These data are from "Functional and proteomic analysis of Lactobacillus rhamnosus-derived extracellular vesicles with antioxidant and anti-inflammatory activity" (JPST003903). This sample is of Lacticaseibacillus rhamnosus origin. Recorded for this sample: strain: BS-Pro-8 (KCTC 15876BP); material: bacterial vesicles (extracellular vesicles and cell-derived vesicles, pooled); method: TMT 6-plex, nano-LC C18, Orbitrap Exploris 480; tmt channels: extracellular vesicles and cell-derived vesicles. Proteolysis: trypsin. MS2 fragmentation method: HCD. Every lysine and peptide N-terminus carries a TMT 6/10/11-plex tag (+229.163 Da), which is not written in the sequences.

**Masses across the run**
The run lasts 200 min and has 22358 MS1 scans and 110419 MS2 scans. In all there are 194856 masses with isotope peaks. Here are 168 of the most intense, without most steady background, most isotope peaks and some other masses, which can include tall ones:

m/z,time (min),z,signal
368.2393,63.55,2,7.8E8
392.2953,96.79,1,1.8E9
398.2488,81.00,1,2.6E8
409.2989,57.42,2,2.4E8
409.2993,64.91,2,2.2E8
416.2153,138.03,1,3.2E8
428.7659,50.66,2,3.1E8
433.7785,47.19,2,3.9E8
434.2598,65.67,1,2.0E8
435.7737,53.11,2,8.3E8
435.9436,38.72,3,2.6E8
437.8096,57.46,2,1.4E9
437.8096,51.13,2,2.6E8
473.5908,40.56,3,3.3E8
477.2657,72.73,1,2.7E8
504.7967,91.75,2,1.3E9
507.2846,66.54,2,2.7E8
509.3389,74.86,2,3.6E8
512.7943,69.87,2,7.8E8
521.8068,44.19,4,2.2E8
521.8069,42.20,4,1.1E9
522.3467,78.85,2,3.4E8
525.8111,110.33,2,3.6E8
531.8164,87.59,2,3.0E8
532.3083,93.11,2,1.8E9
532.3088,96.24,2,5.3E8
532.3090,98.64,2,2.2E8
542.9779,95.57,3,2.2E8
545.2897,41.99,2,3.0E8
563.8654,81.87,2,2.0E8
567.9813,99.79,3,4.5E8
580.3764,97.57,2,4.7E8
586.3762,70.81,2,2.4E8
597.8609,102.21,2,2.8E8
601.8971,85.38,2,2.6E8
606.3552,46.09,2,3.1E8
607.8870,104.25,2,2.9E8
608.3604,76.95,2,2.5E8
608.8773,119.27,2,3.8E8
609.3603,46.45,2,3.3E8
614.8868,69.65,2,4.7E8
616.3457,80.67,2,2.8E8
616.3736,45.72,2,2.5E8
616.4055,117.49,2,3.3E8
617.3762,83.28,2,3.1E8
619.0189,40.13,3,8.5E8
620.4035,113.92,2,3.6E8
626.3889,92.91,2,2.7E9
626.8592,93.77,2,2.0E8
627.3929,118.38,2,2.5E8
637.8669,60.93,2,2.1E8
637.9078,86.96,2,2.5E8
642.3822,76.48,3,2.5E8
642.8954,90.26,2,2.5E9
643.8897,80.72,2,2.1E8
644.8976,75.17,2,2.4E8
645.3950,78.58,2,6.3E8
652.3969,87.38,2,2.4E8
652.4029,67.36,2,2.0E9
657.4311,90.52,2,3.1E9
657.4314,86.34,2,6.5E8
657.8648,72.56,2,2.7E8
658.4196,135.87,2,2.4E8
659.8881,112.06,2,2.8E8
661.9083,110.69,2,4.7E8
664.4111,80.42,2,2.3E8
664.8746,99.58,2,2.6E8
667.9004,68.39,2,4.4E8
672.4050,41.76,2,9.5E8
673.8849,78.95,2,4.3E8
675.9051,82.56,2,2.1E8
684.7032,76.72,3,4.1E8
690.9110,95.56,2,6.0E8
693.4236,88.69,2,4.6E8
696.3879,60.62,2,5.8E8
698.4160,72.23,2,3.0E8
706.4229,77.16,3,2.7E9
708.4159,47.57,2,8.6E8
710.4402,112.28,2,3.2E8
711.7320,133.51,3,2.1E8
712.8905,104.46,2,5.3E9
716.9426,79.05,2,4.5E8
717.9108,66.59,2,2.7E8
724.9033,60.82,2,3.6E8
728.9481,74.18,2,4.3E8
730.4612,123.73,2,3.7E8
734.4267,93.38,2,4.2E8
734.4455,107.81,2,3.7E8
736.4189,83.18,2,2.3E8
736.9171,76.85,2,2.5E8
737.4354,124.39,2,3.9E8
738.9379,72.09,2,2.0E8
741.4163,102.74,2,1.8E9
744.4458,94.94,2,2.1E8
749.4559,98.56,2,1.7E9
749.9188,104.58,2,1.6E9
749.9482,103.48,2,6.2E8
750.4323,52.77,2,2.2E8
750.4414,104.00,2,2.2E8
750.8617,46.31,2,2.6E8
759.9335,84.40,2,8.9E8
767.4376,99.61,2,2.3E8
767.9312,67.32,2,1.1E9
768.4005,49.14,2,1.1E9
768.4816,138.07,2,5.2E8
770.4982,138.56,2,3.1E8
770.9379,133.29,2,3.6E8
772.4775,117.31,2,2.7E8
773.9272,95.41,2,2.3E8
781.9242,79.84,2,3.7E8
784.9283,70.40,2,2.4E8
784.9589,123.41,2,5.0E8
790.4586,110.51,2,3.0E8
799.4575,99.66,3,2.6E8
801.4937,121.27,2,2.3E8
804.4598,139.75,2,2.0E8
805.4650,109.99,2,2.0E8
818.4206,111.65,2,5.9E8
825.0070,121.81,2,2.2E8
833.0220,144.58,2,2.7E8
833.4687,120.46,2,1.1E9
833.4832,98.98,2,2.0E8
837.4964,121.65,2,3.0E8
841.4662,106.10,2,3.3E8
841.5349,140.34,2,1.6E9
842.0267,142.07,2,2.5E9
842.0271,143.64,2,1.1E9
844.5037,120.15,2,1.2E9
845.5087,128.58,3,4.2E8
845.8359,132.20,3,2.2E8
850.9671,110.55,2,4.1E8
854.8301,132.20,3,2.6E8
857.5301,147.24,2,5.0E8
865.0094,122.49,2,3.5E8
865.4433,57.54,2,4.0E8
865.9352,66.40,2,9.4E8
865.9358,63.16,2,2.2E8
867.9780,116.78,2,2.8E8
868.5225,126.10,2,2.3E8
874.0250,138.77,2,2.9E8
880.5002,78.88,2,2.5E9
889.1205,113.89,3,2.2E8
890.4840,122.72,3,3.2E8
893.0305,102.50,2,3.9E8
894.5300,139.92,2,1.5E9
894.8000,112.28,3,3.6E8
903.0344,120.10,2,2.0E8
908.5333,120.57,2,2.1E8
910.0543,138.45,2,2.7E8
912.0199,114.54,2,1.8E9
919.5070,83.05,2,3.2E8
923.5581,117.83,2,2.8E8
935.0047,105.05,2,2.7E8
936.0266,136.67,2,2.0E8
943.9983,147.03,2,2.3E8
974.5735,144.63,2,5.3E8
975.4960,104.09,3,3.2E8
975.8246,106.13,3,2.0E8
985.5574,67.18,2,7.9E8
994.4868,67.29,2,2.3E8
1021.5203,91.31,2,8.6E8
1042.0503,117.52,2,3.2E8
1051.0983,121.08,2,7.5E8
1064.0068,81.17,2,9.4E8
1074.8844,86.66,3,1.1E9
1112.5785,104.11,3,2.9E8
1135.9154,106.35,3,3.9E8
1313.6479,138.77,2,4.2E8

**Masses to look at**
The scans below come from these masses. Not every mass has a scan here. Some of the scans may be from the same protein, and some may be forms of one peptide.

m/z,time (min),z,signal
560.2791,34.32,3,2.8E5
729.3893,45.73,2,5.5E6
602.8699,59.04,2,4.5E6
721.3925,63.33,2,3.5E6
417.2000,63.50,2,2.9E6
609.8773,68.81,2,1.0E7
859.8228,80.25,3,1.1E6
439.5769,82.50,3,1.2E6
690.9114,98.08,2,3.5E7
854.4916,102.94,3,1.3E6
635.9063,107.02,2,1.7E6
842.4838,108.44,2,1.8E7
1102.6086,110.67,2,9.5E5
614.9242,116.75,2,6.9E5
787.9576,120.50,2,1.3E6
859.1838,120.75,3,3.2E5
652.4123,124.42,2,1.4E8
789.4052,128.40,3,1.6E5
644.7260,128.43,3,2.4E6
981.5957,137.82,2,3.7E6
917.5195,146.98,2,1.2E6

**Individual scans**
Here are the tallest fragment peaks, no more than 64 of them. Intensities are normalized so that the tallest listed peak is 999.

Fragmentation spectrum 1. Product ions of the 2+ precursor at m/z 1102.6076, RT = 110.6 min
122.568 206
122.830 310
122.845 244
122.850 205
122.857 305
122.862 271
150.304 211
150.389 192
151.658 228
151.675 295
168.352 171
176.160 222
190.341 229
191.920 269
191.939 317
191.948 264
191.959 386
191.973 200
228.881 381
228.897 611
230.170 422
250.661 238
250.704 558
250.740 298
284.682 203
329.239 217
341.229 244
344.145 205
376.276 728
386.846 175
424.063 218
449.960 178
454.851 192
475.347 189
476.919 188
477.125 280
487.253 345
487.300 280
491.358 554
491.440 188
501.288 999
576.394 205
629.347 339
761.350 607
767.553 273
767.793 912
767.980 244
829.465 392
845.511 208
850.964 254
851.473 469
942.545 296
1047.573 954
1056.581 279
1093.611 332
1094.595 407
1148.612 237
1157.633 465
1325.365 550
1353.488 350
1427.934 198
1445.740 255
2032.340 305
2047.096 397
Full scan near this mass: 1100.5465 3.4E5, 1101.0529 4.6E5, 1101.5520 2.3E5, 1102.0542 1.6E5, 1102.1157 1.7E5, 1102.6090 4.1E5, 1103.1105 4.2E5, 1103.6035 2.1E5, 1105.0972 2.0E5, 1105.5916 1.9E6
Proposed sequence: VGDQVTINTPGGEMTVK, 0.99
Source protein: Transcription elongation factor GreA (greA, A0A0E3CRS6)
Peak assignments: whole tag = 230.17; b1+ = 329.24; y1+ = 376.28; y2+ = 475.35; b3+ = 501.29; y3+ = 576.39; b4+ = 629.35; b6+ = 829.47; b7+ = 942.55; y8+ = 1047.57; b8+ = 1056.58; parent-H2O++ = 1093.61; y9+ = 1148.61; b9+ = 1157.63

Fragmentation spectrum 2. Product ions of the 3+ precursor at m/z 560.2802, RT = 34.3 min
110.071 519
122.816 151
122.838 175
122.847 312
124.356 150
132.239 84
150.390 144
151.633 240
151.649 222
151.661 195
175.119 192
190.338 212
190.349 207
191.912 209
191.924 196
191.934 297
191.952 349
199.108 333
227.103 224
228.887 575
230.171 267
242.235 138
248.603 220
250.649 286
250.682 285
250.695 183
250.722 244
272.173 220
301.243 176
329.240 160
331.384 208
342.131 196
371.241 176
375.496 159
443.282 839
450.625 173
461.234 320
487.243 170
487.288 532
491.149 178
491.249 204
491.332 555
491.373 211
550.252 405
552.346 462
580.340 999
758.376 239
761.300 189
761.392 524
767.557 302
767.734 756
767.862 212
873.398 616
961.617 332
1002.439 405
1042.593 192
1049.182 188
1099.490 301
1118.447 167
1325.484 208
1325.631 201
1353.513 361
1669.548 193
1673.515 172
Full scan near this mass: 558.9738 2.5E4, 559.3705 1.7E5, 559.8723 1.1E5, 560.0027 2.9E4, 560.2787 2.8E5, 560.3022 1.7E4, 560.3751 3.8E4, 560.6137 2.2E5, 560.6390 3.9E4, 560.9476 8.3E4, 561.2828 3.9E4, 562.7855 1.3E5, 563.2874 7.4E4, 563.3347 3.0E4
Proposed sequence: not identified

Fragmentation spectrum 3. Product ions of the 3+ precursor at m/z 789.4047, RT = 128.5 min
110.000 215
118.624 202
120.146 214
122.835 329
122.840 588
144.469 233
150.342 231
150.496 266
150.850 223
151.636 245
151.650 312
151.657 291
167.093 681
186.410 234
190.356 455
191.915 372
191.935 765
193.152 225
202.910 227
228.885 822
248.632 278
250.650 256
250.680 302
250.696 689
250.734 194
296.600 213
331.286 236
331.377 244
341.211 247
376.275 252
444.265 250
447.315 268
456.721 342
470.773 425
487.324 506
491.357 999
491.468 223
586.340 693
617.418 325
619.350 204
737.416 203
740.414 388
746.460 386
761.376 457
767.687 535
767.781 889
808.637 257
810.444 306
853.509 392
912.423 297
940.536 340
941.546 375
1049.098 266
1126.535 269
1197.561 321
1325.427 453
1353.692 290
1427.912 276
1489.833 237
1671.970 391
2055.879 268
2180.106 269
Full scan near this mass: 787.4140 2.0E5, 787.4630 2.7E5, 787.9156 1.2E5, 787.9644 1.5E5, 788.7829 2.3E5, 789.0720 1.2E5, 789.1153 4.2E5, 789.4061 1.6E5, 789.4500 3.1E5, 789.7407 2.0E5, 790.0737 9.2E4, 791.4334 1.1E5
Proposed sequence: ENLPGIDTVADVHDDLWAR at M+1, 0.70 or something else, 0.30
Source protein: Polyphosphate kinase 2 family protein (E6L36_09640, A0A508YTZ9), if the peptide is right
Peak assignments: y7++ = 456.72; b3+ = 586.34; b5+ = 740.41; b6+ = 853.51; y7+ = 912.42; y9+ = 1126.54; y10+ = 1197.56

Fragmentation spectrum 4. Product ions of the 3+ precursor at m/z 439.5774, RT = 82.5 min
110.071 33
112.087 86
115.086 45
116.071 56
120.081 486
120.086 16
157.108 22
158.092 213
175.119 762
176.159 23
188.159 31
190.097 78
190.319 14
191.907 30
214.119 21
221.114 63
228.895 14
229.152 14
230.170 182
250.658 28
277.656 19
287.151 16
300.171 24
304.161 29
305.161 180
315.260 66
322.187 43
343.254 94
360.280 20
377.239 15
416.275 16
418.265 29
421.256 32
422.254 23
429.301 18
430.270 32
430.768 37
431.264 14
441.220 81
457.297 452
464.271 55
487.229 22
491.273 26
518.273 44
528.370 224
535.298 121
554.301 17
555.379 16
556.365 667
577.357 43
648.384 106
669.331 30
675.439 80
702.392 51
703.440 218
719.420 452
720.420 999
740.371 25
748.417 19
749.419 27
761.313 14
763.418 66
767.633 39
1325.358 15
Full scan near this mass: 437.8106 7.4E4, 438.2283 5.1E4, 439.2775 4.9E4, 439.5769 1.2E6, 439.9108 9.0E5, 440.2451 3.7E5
Proposed sequence: FSLADIHER, 0.99
Source protein: Polyphosphate kinase 2 family protein (E6L36_09640, A0A508YTZ9)
Peak assignments: imm(H) = 110.07; imm(R-NH3) = 112.09; imm(F) = 120.08; y1-H2O+ = 157.11; y1-NH3+ = 158.09; y1+ = 175.12; y3++ = 221.11; whole tag = 230.17; y4++ = 277.66; y2+ = 304.16; b1+ = 377.24; y3+ = 441.22; b2+ = 464.27; y4+ = 554.30; b3+ = 577.36; y5+ = 669.33; y6+ = 740.37; b5+ = 763.42

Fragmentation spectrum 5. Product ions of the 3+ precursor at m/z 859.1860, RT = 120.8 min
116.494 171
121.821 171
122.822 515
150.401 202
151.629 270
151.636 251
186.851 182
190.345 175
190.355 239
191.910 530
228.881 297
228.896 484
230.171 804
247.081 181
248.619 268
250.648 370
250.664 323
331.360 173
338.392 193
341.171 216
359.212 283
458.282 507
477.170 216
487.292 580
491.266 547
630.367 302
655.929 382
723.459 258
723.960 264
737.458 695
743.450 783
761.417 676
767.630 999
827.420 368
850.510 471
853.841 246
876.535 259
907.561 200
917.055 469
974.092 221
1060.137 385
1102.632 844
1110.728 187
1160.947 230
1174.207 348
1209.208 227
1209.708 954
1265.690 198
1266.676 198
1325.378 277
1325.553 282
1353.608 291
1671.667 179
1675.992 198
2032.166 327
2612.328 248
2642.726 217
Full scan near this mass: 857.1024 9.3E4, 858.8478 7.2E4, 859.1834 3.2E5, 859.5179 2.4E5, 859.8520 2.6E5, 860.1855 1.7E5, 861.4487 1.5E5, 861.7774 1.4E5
Proposed sequence: EVTALPLKYPEISTAQK, 0.90
Source protein: Polyphosphate kinase 2 family protein (E6L36_09640, A0A508YTZ9)
Peak assignments: whole tag = 230.17; b1+ = 359.21; b2+ = 458.28; b4+ = 630.37; b8++ = 655.93; b9++ = 737.46; b5+ = 743.45; b11++ = 850.51; y6+ = 876.54; y12++ = 917.06; y8+ = 1102.63; y9+ = 1265.69

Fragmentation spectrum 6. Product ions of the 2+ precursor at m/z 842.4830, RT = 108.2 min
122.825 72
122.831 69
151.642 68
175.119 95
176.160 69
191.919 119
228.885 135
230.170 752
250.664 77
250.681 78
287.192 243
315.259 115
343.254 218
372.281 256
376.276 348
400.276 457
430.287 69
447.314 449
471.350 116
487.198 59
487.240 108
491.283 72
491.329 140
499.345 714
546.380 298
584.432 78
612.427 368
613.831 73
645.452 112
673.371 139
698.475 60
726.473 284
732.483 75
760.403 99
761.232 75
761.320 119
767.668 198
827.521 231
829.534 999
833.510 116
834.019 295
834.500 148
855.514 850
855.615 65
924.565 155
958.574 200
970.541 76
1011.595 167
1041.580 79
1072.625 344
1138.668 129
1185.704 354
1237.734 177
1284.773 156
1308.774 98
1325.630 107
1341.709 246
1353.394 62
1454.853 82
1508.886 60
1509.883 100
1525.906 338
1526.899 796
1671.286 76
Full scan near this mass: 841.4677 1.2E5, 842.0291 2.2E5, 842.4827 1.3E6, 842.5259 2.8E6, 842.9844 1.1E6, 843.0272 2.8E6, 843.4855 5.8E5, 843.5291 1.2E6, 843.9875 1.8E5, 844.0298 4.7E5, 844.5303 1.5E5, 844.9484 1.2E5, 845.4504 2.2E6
Proposed sequence: ISNESPIAQGLIGR, 0.90
Source protein: Transcription elongation factor GreA (greA, A0A0E3CRS6)
Peak assignments: y1+ = 175.12; whole tag = 230.17; a1+ = 315.26; b1+ = 343.25; b2+ = 430.29; b4+ = 673.37; b5+ = 760.40; y8+ = 827.52; y9+ = 924.57; b7+ = 970.54; y10+ = 1011.60; b8+ = 1041.58; y13+ = 1341.71
Probably co-isolated: GIVLNEPSVVAK, 2+, precursor 842.53. Ions: y1+ = 376.28; b2+ = 400.28; y2+ = 447.31; b3+ = 499.35; y3+ = 546.38; b4+ = 612.43; y4+ = 645.45; b5+ = 726.47; y5+ = 732.48; y6+ = 829.53; b6+ = 855.51; y7+ = 958.57; y8+ = 1072.63; b9+ = 1138.67; y9+ = 1185.70; b10+ = 1237.73; y10+ = 1284.77; b11+ = 1308.77

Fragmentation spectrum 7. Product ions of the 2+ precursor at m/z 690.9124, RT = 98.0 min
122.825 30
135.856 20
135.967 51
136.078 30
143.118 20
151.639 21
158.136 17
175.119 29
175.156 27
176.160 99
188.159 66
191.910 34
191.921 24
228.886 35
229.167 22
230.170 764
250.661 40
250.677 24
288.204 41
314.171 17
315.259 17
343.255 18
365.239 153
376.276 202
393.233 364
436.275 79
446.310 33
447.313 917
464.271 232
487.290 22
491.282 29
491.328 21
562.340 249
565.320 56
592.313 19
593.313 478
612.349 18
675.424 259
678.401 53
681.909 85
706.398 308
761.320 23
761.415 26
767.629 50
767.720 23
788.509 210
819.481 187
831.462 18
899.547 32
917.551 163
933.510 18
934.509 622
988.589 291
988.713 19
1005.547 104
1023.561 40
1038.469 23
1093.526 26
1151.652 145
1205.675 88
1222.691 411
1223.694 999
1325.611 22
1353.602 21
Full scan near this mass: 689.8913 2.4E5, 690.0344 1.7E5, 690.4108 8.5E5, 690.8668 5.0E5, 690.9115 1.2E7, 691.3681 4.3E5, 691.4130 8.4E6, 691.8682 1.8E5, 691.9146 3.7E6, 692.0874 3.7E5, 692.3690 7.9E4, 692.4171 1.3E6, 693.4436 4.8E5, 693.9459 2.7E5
Proposed sequence: YAEIIDAK, 0.99
Source protein: Transcription elongation factor GreA (greA, A0A0E3CRS6)
Peak assignments: imm(Y) = 136.08; whole tag = 230.17; internal-AEI = 314.17; a1+ = 365.24; y1+ = 376.28; b1+ = 393.23; a2+ = 436.28; y2+ = 447.31; b2+ = 464.27; y3+ = 562.34; a3+ = 565.32; b3+ = 593.31; y4+ = 675.42; a4+ = 678.40; parent-H2O++ = 681.91; b4+ = 706.40; y5+ = 788.51; b5+ = 819.48; y6-H2O+ = 899.55; y6+ = 917.55; b6+ = 934.51; y7+ = 988.59; b7+ = 1005.55

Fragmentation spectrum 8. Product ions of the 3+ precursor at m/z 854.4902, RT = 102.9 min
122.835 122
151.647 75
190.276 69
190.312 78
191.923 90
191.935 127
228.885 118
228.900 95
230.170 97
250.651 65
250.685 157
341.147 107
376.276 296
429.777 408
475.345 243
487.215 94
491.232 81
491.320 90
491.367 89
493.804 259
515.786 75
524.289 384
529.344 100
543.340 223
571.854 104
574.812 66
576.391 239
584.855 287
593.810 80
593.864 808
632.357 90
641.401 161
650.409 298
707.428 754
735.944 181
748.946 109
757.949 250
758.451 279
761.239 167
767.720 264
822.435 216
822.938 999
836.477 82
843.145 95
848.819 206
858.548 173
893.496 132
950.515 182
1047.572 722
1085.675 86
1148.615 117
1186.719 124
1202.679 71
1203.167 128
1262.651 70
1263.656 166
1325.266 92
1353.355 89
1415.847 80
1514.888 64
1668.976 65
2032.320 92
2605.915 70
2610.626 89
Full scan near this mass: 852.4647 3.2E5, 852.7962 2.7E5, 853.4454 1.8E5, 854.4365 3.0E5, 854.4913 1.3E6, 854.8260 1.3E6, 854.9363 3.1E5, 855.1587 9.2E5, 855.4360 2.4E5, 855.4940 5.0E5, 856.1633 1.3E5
Compared with scan 1, the neutral mass is about 357.25 Da heavier. The peaks in common include scan 1's y1+, y2+, y3+, y8+ and y9+. Moved by the same mass: that scan's b3+ to 858.55 (b4+ here), b6+ to 1186.72 (b7+ here), b9+ to 1514.89 (b10+ here).
Proposed sequence: KVGDQVTINTPGGEMTVK, 0.99
Source protein: Transcription elongation factor GreA (greA, A0A0E3CRS6)
Peak assignments: whole tag = 230.17; internal-PGGE = 341.15; y1+ = 376.28; b4++ = 429.78; y2+ = 475.35; b5++ = 493.80; y8++ = 524.29; b6++ = 543.34; y9++ = 574.81; y3+ = 576.39; b7-H2O++ = 584.86; b7++ = 593.86; b8-H2O++ = 641.40; b8++ = 650.41; y4+ = 707.43; b10-H2O++ = 748.95; b10++ = 757.95; b10++ M+1 = 758.45; y5+ = 836.48; parent-NH3+++ = 848.82; b4+ = 858.55; y6+ = 893.50; y7+ = 950.52; y8+ = 1047.57; b6+ = 1085.68; y9+ = 1148.62; b7+ = 1186.72; y10+ = 1262.65; b10+ = 1514.89; b12+ = 1668.98

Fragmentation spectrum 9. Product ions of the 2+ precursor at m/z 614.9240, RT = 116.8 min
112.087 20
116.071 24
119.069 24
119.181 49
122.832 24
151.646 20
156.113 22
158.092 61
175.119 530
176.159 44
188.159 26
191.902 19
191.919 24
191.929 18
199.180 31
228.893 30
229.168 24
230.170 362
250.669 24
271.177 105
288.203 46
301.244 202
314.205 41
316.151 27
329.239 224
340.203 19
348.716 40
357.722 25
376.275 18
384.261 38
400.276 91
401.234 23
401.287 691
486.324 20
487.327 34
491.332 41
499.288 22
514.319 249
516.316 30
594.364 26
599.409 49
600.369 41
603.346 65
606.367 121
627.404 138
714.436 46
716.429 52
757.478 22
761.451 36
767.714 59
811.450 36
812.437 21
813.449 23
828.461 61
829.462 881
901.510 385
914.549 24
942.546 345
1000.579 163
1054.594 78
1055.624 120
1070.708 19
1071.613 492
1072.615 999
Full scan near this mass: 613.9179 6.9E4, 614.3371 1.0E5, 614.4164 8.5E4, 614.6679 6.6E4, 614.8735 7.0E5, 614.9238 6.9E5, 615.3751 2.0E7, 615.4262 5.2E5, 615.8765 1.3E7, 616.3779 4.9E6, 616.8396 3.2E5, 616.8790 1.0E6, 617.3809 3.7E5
Proposed sequence: NGILLLK, 0.90
Source protein: Polyphosphate kinase 2 family protein (E6L36_09640, A0A508YTZ9)
Peak assignments: whole tag = 230.17; y1+ = 376.28; b2+ = 401.23; a3+ = 486.32; b3+ = 514.32; a4+ = 599.41; b4+ = 627.40
Probably co-isolated: VANISDLIR, 2+, precursor 615.37. Ions: y1+ = 175.12; y2+ = 288.20; b2+ = 400.28; y3+ = 401.29; y4+ = 516.32; y5+ = 603.35; b5+ = 714.44; y6+ = 716.43; b6+ = 829.46; y8+ = 901.51; b7+ = 942.55; b8+ = 1055.62

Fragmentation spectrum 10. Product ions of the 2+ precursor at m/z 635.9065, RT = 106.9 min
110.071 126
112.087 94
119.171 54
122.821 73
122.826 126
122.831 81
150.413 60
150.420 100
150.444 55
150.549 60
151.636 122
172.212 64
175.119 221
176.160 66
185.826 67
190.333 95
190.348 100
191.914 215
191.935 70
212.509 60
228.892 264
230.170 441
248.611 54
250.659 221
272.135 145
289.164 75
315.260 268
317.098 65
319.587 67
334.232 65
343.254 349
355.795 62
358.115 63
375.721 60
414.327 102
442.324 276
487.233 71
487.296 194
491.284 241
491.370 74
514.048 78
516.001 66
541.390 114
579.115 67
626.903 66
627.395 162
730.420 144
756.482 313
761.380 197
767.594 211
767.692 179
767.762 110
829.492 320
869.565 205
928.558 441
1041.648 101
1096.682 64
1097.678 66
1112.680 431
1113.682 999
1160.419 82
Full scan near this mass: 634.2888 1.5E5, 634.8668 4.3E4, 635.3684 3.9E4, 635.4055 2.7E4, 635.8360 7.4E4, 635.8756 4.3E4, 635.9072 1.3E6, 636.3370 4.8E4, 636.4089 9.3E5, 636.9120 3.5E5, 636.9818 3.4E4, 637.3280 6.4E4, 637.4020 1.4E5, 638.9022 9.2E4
Proposed sequence: LVVSQIINR, 0.99
Source protein: Polyphosphate kinase 2 family protein (E6L36_09640, A0A508YTZ9)
Peak assignments: imm(R-NH3) = 112.09; y1+ = 175.12; whole tag = 230.17; y2-NH3+ = 272.14; y2+ = 289.16; a1+ = 315.26; b1+ = 343.25; a2+ = 414.33; b2+ = 442.32; b3+ = 541.39; parent-H2O++ = 626.90; parent-NH3++ = 627.40; y6+ = 730.42; b5+ = 756.48; y7+ = 829.49; b6+ = 869.57; y8+ = 928.56; b8+ = 1096.68; b8+ M+1 = 1097.68

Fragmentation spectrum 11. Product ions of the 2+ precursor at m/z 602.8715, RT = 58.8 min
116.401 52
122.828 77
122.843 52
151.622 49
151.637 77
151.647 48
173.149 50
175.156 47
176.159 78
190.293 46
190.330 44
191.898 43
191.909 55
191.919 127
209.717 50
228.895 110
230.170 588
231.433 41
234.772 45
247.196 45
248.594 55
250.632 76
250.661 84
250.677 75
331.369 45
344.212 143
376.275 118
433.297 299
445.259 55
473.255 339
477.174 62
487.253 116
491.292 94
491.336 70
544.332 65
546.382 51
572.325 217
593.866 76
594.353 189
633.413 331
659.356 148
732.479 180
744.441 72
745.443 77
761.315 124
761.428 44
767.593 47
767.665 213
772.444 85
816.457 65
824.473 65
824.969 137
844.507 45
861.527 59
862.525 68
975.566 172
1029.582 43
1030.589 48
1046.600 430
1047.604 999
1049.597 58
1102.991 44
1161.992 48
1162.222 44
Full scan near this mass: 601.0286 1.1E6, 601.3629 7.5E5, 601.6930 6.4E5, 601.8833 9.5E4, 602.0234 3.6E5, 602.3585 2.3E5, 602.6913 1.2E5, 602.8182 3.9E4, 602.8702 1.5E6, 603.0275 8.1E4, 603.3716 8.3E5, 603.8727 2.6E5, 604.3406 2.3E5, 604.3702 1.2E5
Proposed sequence: NEVSIGK, 0.99
Source protein: Transcription elongation factor GreA (greA, A0A0E3CRS6)
Peak assignments: whole tag = 230.17; b1+ = 344.21; y1+ = 376.28; y2+ = 433.30; a2+ = 445.26; b2+ = 473.26; a3+ = 544.33; y3+ = 546.38; b3+ = 572.33; parent-H2O++ = 593.87; parent-NH3++ = 594.35; y4+ = 633.41; b4+ = 659.36; y5+ = 732.48; a5+ = 744.44; b5+ = 772.44; y6-NH3+ = 844.51; y6+ = 861.53

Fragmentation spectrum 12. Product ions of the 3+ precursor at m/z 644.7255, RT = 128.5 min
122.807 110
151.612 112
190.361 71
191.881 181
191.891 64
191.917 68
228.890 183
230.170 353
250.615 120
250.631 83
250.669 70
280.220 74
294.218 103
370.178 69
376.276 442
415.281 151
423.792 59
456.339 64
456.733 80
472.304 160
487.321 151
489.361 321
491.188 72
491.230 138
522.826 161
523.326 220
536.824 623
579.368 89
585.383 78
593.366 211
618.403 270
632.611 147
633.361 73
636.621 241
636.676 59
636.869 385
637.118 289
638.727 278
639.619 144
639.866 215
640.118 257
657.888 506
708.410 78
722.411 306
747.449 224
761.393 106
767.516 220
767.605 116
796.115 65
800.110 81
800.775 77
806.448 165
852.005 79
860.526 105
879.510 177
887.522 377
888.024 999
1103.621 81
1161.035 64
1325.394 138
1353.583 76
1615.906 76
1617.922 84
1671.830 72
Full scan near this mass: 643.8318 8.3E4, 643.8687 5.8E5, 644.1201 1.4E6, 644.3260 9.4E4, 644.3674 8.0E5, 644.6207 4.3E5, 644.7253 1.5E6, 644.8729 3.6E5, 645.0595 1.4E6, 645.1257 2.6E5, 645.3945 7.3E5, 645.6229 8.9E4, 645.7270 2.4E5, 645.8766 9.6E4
Proposed sequence: KLENELEELK, 0.99
Source protein: Transcription elongation factor GreA (greA, A0A0E3CRS6)
Peak assignments: whole tag = 230.17; b1++ = 294.22; y1+ = 376.28; b3++ = 415.28; b4++ = 472.30; y2+ = 489.36; b5++ = 536.82; b6++ = 593.37; y3+ = 618.40; parent-H2O+++ = 638.73; b7++ = 657.89; b8++ = 722.41; y4+ = 747.45; y5+ = 860.53; y7+ = 1103.62

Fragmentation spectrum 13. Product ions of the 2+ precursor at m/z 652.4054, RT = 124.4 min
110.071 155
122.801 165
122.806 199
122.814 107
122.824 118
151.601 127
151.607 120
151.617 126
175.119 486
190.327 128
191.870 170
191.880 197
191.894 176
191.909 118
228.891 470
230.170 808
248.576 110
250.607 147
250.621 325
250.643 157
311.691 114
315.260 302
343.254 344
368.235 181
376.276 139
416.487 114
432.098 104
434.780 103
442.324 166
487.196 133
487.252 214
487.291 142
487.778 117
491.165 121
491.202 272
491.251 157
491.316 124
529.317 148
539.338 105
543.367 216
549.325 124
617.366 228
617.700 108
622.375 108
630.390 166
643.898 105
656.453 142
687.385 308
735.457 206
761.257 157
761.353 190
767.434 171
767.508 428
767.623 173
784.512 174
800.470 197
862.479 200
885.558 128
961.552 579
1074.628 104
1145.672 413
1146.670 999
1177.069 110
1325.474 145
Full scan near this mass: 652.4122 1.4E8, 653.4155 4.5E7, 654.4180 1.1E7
Proposed sequence: IVTIQTMLR, 0.99
Source protein: Transcription elongation factor GreA (greA, A0A0E3CRS6)
Peak assignments: y1+ = 175.12; whole tag = 230.17; a1+ = 315.26; b1+ = 343.25; b2+ = 442.32; b3+ = 543.37; b4+ = 656.45; b5+ = 784.51; y7+ = 862.48; b6+ = 885.56; y8+ = 961.55

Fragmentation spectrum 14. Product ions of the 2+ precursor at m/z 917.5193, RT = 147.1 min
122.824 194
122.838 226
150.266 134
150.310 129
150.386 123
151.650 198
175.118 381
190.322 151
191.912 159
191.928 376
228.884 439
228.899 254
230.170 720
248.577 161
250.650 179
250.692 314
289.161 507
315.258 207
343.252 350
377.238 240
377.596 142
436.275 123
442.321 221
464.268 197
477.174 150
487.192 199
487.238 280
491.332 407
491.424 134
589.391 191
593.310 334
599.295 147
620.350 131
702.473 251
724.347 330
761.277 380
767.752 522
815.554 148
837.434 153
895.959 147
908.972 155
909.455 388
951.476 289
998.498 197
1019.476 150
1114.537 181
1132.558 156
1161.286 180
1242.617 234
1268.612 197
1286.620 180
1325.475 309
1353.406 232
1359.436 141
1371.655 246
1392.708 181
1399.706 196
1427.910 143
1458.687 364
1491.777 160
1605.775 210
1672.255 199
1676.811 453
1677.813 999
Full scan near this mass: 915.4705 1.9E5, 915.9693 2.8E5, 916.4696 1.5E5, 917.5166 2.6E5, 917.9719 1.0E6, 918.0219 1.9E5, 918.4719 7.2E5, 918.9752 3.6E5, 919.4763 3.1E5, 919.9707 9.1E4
Proposed sequence: IVFILGAGSLETDGGR, 0.90
Source protein: NADH-flavin reductase (CYJ91_00020, A0AAP8LWL0)
Peak assignments: y1+ = 175.12; whole tag = 230.17; y3+ = 289.16; a1+ = 315.26; b1+ = 343.25; b2+ = 442.32; b3+ = 589.39; b4+ = 702.47; b5+ = 815.55; y11+ = 1019.48; y12-H2O+ = 1114.54; y12+ = 1132.56; y14+ = 1392.71; y15+ = 1491.78
Probably co-isolated: FSEMLNYTALFNR, 2+, precursor 917.97. Ions: b2+ = 464.27; b3+ = 593.31; y5+ = 620.35; b4+ = 724.35; b5+ = 837.43; b6+ = 951.48; y8+ = 998.50; b9+ = 1286.62; b10+ = 1399.71

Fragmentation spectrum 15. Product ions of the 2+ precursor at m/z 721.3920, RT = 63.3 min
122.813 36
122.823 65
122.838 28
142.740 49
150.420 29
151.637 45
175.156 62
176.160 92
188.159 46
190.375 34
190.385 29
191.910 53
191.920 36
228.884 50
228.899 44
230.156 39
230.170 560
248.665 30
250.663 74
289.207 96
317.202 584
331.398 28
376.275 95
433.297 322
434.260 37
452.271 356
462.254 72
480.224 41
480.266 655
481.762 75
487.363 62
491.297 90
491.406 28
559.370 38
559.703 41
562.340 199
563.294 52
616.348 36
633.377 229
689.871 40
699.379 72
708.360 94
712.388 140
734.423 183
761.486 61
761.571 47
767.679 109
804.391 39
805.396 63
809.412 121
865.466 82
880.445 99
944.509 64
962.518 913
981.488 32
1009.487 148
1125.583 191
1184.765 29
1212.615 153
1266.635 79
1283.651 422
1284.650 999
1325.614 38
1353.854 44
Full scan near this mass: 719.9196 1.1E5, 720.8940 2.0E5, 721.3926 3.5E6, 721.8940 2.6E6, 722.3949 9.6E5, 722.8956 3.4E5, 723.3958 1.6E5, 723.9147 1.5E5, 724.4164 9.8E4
Proposed sequence: SYPMTAEGK, 0.99
Source protein: Transcription elongation factor GreA (greA, A0A0E3CRS6)
Peak assignments: whole tag = 230.17; a1+ = 289.21; b1+ = 317.20; y1+ = 376.28; y2+ = 433.30; a2+ = 452.27; b2-H2O+ = 462.25; b2+ = 480.27; y7++ = 481.76; y3+ = 562.34; y8++ = 563.29; y4-NH3+ = 616.35; y4+ = 633.38; b4+ = 708.36; parent-H2O++ = 712.39; y5+ = 734.42; b5+ = 809.41; y6+ = 865.47; b6+ = 880.45; y7-H2O+ = 944.51; y7+ = 962.52; a7+ = 981.49; b7+ = 1009.49; y8+ = 1125.58

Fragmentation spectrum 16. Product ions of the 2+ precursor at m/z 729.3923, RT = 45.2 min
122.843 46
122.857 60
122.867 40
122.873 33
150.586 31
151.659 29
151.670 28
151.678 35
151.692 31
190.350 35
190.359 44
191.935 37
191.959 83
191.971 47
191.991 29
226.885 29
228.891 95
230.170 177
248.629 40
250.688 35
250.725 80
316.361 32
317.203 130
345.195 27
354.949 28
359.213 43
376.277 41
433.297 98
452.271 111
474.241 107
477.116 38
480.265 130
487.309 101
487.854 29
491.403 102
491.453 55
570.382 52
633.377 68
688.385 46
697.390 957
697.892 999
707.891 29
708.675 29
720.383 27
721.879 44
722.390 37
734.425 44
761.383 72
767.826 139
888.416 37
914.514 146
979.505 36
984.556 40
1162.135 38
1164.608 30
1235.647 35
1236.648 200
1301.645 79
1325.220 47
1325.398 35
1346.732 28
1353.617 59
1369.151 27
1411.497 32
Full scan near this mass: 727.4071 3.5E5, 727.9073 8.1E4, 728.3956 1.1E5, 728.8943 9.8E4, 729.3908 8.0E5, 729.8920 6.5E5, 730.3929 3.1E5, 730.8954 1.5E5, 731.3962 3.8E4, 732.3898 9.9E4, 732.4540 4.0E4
Against scan 15, the neutral mass is about 16.00 Da heavier. Recurring here: scan 15's b1+, b2+, y1+, y2+, y4+ and y5+.
Proposed sequence: SYPM[Oxidation]TAEGK, 0.90
Source protein: Transcription elongation factor GreA (greA, A0A0E3CRS6)
Peak assignments: whole tag = 230.17; b1+ = 317.20; y1+ = 376.28; y2+ = 433.30; a2+ = 452.27; b2+ = 480.27; y4+ = 633.38; parent-CH4SO++ = 697.39; parent-CH4SO++ M+1 = 697.89; parent-H2O++ = 720.38; y5+ = 734.43; y7-CH4SO+ = 914.51

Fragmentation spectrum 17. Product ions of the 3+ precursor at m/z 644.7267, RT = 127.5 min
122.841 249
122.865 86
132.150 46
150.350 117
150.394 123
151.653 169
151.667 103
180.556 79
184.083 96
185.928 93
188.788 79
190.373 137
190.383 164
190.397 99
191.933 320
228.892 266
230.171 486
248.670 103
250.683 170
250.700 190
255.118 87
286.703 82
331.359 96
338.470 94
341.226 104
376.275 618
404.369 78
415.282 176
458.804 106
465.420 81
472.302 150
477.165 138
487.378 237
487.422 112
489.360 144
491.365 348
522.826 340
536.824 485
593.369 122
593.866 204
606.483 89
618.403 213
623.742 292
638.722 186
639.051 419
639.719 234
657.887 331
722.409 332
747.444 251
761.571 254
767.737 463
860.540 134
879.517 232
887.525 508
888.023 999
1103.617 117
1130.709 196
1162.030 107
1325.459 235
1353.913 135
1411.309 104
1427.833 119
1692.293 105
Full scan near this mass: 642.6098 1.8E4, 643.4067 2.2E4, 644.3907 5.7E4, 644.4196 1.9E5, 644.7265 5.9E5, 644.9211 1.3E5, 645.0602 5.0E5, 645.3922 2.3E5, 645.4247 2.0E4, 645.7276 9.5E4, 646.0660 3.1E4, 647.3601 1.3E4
The same precursor as scan 12. Shared peaks include scan 12's b6++, b7++, b8++, y1+, y2+, y3+, y4+ and y7+.
Proposed sequence: KLENELEELK, 0.99
Source protein: Transcription elongation factor GreA (greA, A0A0E3CRS6)
Peak assignments: whole tag = 230.17; y1+ = 376.28; b3++ = 415.28; b4++ = 472.30; y2+ = 489.36; b5++ = 536.82; b6++ = 593.37; y3+ = 618.40; parent-H2O+++ = 638.72; parent-NH3+++ = 639.05; b7++ = 657.89; b8++ = 722.41; y4+ = 747.44; y7+ = 1103.62

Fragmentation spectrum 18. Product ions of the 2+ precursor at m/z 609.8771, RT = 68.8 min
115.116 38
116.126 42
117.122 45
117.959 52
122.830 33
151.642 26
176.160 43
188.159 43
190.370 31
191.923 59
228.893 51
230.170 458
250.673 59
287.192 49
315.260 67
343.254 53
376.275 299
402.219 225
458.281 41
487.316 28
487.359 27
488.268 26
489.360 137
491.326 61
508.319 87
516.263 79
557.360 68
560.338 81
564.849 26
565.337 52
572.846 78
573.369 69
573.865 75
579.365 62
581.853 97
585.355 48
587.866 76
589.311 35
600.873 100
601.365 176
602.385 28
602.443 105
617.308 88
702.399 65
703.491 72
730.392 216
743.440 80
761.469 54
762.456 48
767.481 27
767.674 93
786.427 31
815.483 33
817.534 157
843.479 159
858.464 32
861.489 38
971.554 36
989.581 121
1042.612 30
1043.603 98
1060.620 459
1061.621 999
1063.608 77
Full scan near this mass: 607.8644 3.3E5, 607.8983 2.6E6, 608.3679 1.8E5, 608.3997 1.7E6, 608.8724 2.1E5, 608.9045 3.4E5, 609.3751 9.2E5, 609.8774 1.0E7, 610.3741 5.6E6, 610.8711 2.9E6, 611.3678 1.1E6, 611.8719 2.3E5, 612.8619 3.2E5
Proposed sequence: GDNTLLK, 0.99
Source protein: NADH-flavin reductase (CYJ91_00020, A0AAP8LWL0)
Peak assignments: whole tag = 230.17; b1+ = 287.19; y1+ = 376.28; b2+ = 402.22; a3+ = 488.27; y2+ = 489.36; b3+ = 516.26; a4+ = 589.31; parent-H2O++ = 600.87; parent-NH3++ = 601.37; y3+ = 602.44; b4+ = 617.31; a5+ = 702.40; y4+ = 703.49; b5+ = 730.39; a6+ = 815.48; y5+ = 817.53; b6+ = 843.48

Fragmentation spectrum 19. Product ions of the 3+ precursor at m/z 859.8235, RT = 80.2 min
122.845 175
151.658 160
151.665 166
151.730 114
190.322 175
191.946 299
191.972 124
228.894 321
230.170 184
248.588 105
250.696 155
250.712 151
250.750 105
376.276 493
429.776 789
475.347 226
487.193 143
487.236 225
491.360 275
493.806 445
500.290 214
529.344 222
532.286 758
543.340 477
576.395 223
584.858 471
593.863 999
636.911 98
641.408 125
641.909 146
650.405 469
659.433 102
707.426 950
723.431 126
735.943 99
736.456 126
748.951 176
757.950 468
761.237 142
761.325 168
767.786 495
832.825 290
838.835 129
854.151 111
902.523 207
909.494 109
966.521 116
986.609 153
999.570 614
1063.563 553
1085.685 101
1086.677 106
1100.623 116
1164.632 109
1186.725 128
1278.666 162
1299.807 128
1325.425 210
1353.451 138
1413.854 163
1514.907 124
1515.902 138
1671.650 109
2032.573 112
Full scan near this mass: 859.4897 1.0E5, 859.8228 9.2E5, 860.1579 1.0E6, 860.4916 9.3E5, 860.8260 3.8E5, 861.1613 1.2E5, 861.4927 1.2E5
Relative to scan 8, the neutral mass is about 16.00 Da heavier. The peaks in common include that scan's b7+, b7++, b8++, b10+, b10++, y1+, y2+ and y3+. Shifted by that mass, divided by the ion's charge: that scan's y4+ to 723.43, y6+ to 909.49, y7+ to 966.52, y8+ to 1063.56, y8++ to 532.29.
Proposed sequence: KVGDQVTINTPGGEM[Oxidation]TVK, 0.99
Source protein: Transcription elongation factor GreA (greA, A0A0E3CRS6)
Peak assignments: whole tag = 230.17; y1+ = 376.28; b4++ = 429.78; y2+ = 475.35; b5++ = 493.81; y8-CH4SO++ = 500.29; y8++ = 532.29; b6++ = 543.34; y3+ = 576.40; b7-H2O++ = 584.86; b7++ = 593.86; b8-H2O++ = 641.41; b8-H2O++ M+1 = 641.91; b8++ = 650.41; y4-CH4SO+ = 659.43; b9++ = 707.43; y4+ = 723.43; b10-H2O++ = 748.95; b10++ = 757.95; parent-NH3+++ = 854.15; y7-CH4SO+ = 902.52; y6+ = 909.49; y7+ = 966.52; b5+ = 986.61; y8-CH4SO+ = 999.57; y8+ = 1063.56; b6+ = 1085.69; y9-CH4SO+ = 1100.62; y9+ = 1164.63; b7+ = 1186.73; y10+ = 1278.67; b8+ = 1299.81; b9+ = 1413.85; b10+ = 1514.91; b10+ M+1 = 1515.90

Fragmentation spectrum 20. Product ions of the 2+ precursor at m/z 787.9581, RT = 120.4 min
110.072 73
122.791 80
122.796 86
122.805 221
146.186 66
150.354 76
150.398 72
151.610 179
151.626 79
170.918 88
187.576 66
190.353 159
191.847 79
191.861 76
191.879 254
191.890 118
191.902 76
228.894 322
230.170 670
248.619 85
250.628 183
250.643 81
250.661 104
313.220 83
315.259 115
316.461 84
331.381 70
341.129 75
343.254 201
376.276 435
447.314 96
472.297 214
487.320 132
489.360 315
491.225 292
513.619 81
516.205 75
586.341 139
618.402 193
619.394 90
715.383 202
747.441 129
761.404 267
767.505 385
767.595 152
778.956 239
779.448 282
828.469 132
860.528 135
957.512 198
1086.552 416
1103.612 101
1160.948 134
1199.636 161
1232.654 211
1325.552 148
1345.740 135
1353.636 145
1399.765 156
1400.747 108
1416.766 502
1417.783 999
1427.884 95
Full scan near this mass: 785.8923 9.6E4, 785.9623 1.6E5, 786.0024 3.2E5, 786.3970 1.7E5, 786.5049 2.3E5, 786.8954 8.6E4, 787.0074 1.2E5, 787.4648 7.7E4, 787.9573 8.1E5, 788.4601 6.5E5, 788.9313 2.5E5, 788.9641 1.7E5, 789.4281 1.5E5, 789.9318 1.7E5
Relative to scan 12, the neutral mass is about 357.25 Da lighter. The peaks in common include that scan's y1+, y2+, y3+, y4+, y5+ and y7+.
Proposed sequence: LENELEELK, 0.99
Source protein: Transcription elongation factor GreA (greA, A0A0E3CRS6)
Peak assignments: whole tag = 230.17; a1+ = 315.26; b1+ = 343.25; y1+ = 376.28; b2+ = 472.30; y2+ = 489.36; b3+ = 586.34; y3+ = 618.40; b4+ = 715.38; y4+ = 747.44; parent-H2O++ = 778.96; parent-NH3++ = 779.45; b5+ = 828.47; y5+ = 860.53; b6+ = 957.51; b7+ = 1086.55; y7+ = 1103.61; b8+ = 1199.64; y8+ = 1232.65

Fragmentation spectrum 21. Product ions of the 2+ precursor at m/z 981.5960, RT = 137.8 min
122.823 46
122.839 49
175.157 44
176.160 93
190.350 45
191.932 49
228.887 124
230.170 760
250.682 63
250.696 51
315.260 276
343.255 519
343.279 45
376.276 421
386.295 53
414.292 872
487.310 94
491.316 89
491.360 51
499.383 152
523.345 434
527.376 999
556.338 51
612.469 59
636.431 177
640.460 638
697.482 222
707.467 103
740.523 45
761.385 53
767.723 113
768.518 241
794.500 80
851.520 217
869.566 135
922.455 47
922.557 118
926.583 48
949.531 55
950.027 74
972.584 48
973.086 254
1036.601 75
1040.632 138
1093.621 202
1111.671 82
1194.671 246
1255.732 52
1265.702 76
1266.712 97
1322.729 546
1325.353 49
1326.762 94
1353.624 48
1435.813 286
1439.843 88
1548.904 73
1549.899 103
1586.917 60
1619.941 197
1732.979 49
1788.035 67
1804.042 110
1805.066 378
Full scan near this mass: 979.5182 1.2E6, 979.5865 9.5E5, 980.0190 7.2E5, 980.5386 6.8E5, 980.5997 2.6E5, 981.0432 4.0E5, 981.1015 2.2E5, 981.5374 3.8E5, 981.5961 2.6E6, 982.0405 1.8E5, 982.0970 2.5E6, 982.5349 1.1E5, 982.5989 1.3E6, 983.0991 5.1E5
Proposed sequence: IAIIGATGNAGSAIFK, 0.99
Source protein: NADH-flavin reductase (CYJ91_00020, A0AAP8LWL0)
Peak assignments: whole tag = 230.17; a1+ = 315.26; b1+ = 343.26; y1+ = 376.28; a2+ = 386.30; b2+ = 414.29; a3+ = 499.38; y2+ = 523.35; b3+ = 527.38; a4+ = 612.47; y3+ = 636.43; b4+ = 640.46; b5+ = 697.48; y4+ = 707.47; a6+ = 740.52; b6+ = 768.52; y5+ = 794.50; y6+ = 851.52; b7+ = 869.57; y7+ = 922.56; b8+ = 926.58; parent-H2O++ = 972.58; parent-NH3++ = 973.09; y8+ = 1036.60; b9+ = 1040.63; y9+ = 1093.62; b10+ = 1111.67; y10+ = 1194.67; b12+ = 1255.73; y11+ = 1265.70; y11+ M+1 = 1266.71; y12+ = 1322.73; b13+ = 1326.76; y13+ = 1435.81; b14+ = 1439.84; y14+ = 1548.90; y14+ M+1 = 1549.90; b15+ = 1586.92; y15+ = 1619.94

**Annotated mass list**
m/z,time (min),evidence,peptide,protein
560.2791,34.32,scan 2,unassigned,-
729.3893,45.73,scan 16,SYPM[Oxidation]TAEGK,greA
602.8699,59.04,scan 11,NEVSIGK,greA
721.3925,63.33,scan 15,SYPMTAEGK,greA
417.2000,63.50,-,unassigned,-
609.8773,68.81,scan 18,GDNTLLK,NADH-flavin reductase (A0AAP8LWL0)
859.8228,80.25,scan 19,KVGDQVTINTPGGEM[Oxidation]TVK,greA
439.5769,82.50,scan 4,FSLADIHER,Polyphosphate kinase 2 family protein (A0A508YTZ9)
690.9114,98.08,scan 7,YAEIIDAK,greA
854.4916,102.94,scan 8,KVGDQVTINTPGGEMTVK,greA
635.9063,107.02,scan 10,LVVSQIINR,Polyphosphate kinase 2 family protein (A0A508YTZ9)
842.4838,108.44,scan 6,ISNESPIAQGLIGR,greA
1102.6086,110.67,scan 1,VGDQVTINTPGGEMTVK,greA
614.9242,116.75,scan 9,NGILLLK,Polyphosphate kinase 2 family protein (A0A508YTZ9)
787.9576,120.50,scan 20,LENELEELK,greA
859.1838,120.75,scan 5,EVTALPLKYPEISTAQK,Polyphosphate kinase 2 family protein (A0A508YTZ9)
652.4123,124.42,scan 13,IVTIQTMLR,greA
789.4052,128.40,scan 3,ENLPGIDTVADVHDDLWAR at M+1 (uncertain),"Polyphosphate kinase 2 family protein (A0A508YTZ9), if the peptide is right"
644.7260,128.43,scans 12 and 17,KLENELEELK,greA
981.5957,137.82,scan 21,IAIIGATGNAGSAIFK,NADH-flavin reductase (A0AAP8LWL0)
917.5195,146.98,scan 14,IVFILGAGSLETDGGR,NADH-flavin reductase (A0AAP8LWL0)

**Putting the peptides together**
- Scans 1, 6, 7, 8, 11, 12, 13, 15, 16, 17, 19 and 20: 9 peptides of Transcription elongation factor GreA (greA, A0A0E3CRS6). These scans cover residues 5-13, 15-24, 64-80, 85-91 and 119-150 of its 156 residues.
- Scans 4, 5, 9 and 10: 4 peptides of Polyphosphate kinase 2 family protein (E6L36_09640, A0A508YTZ9). These scans cover residues 176-182, 209-217 and 254-279 of its 291 residues. Scan 3 may belong here too.
- Scans 14, 18 and 21: 3 peptides of NADH-flavin reductase (CYJ91_00020, A0AAP8LWL0). These scans cover residues 3-18, 99-114 and 170-176 of its 212 residues.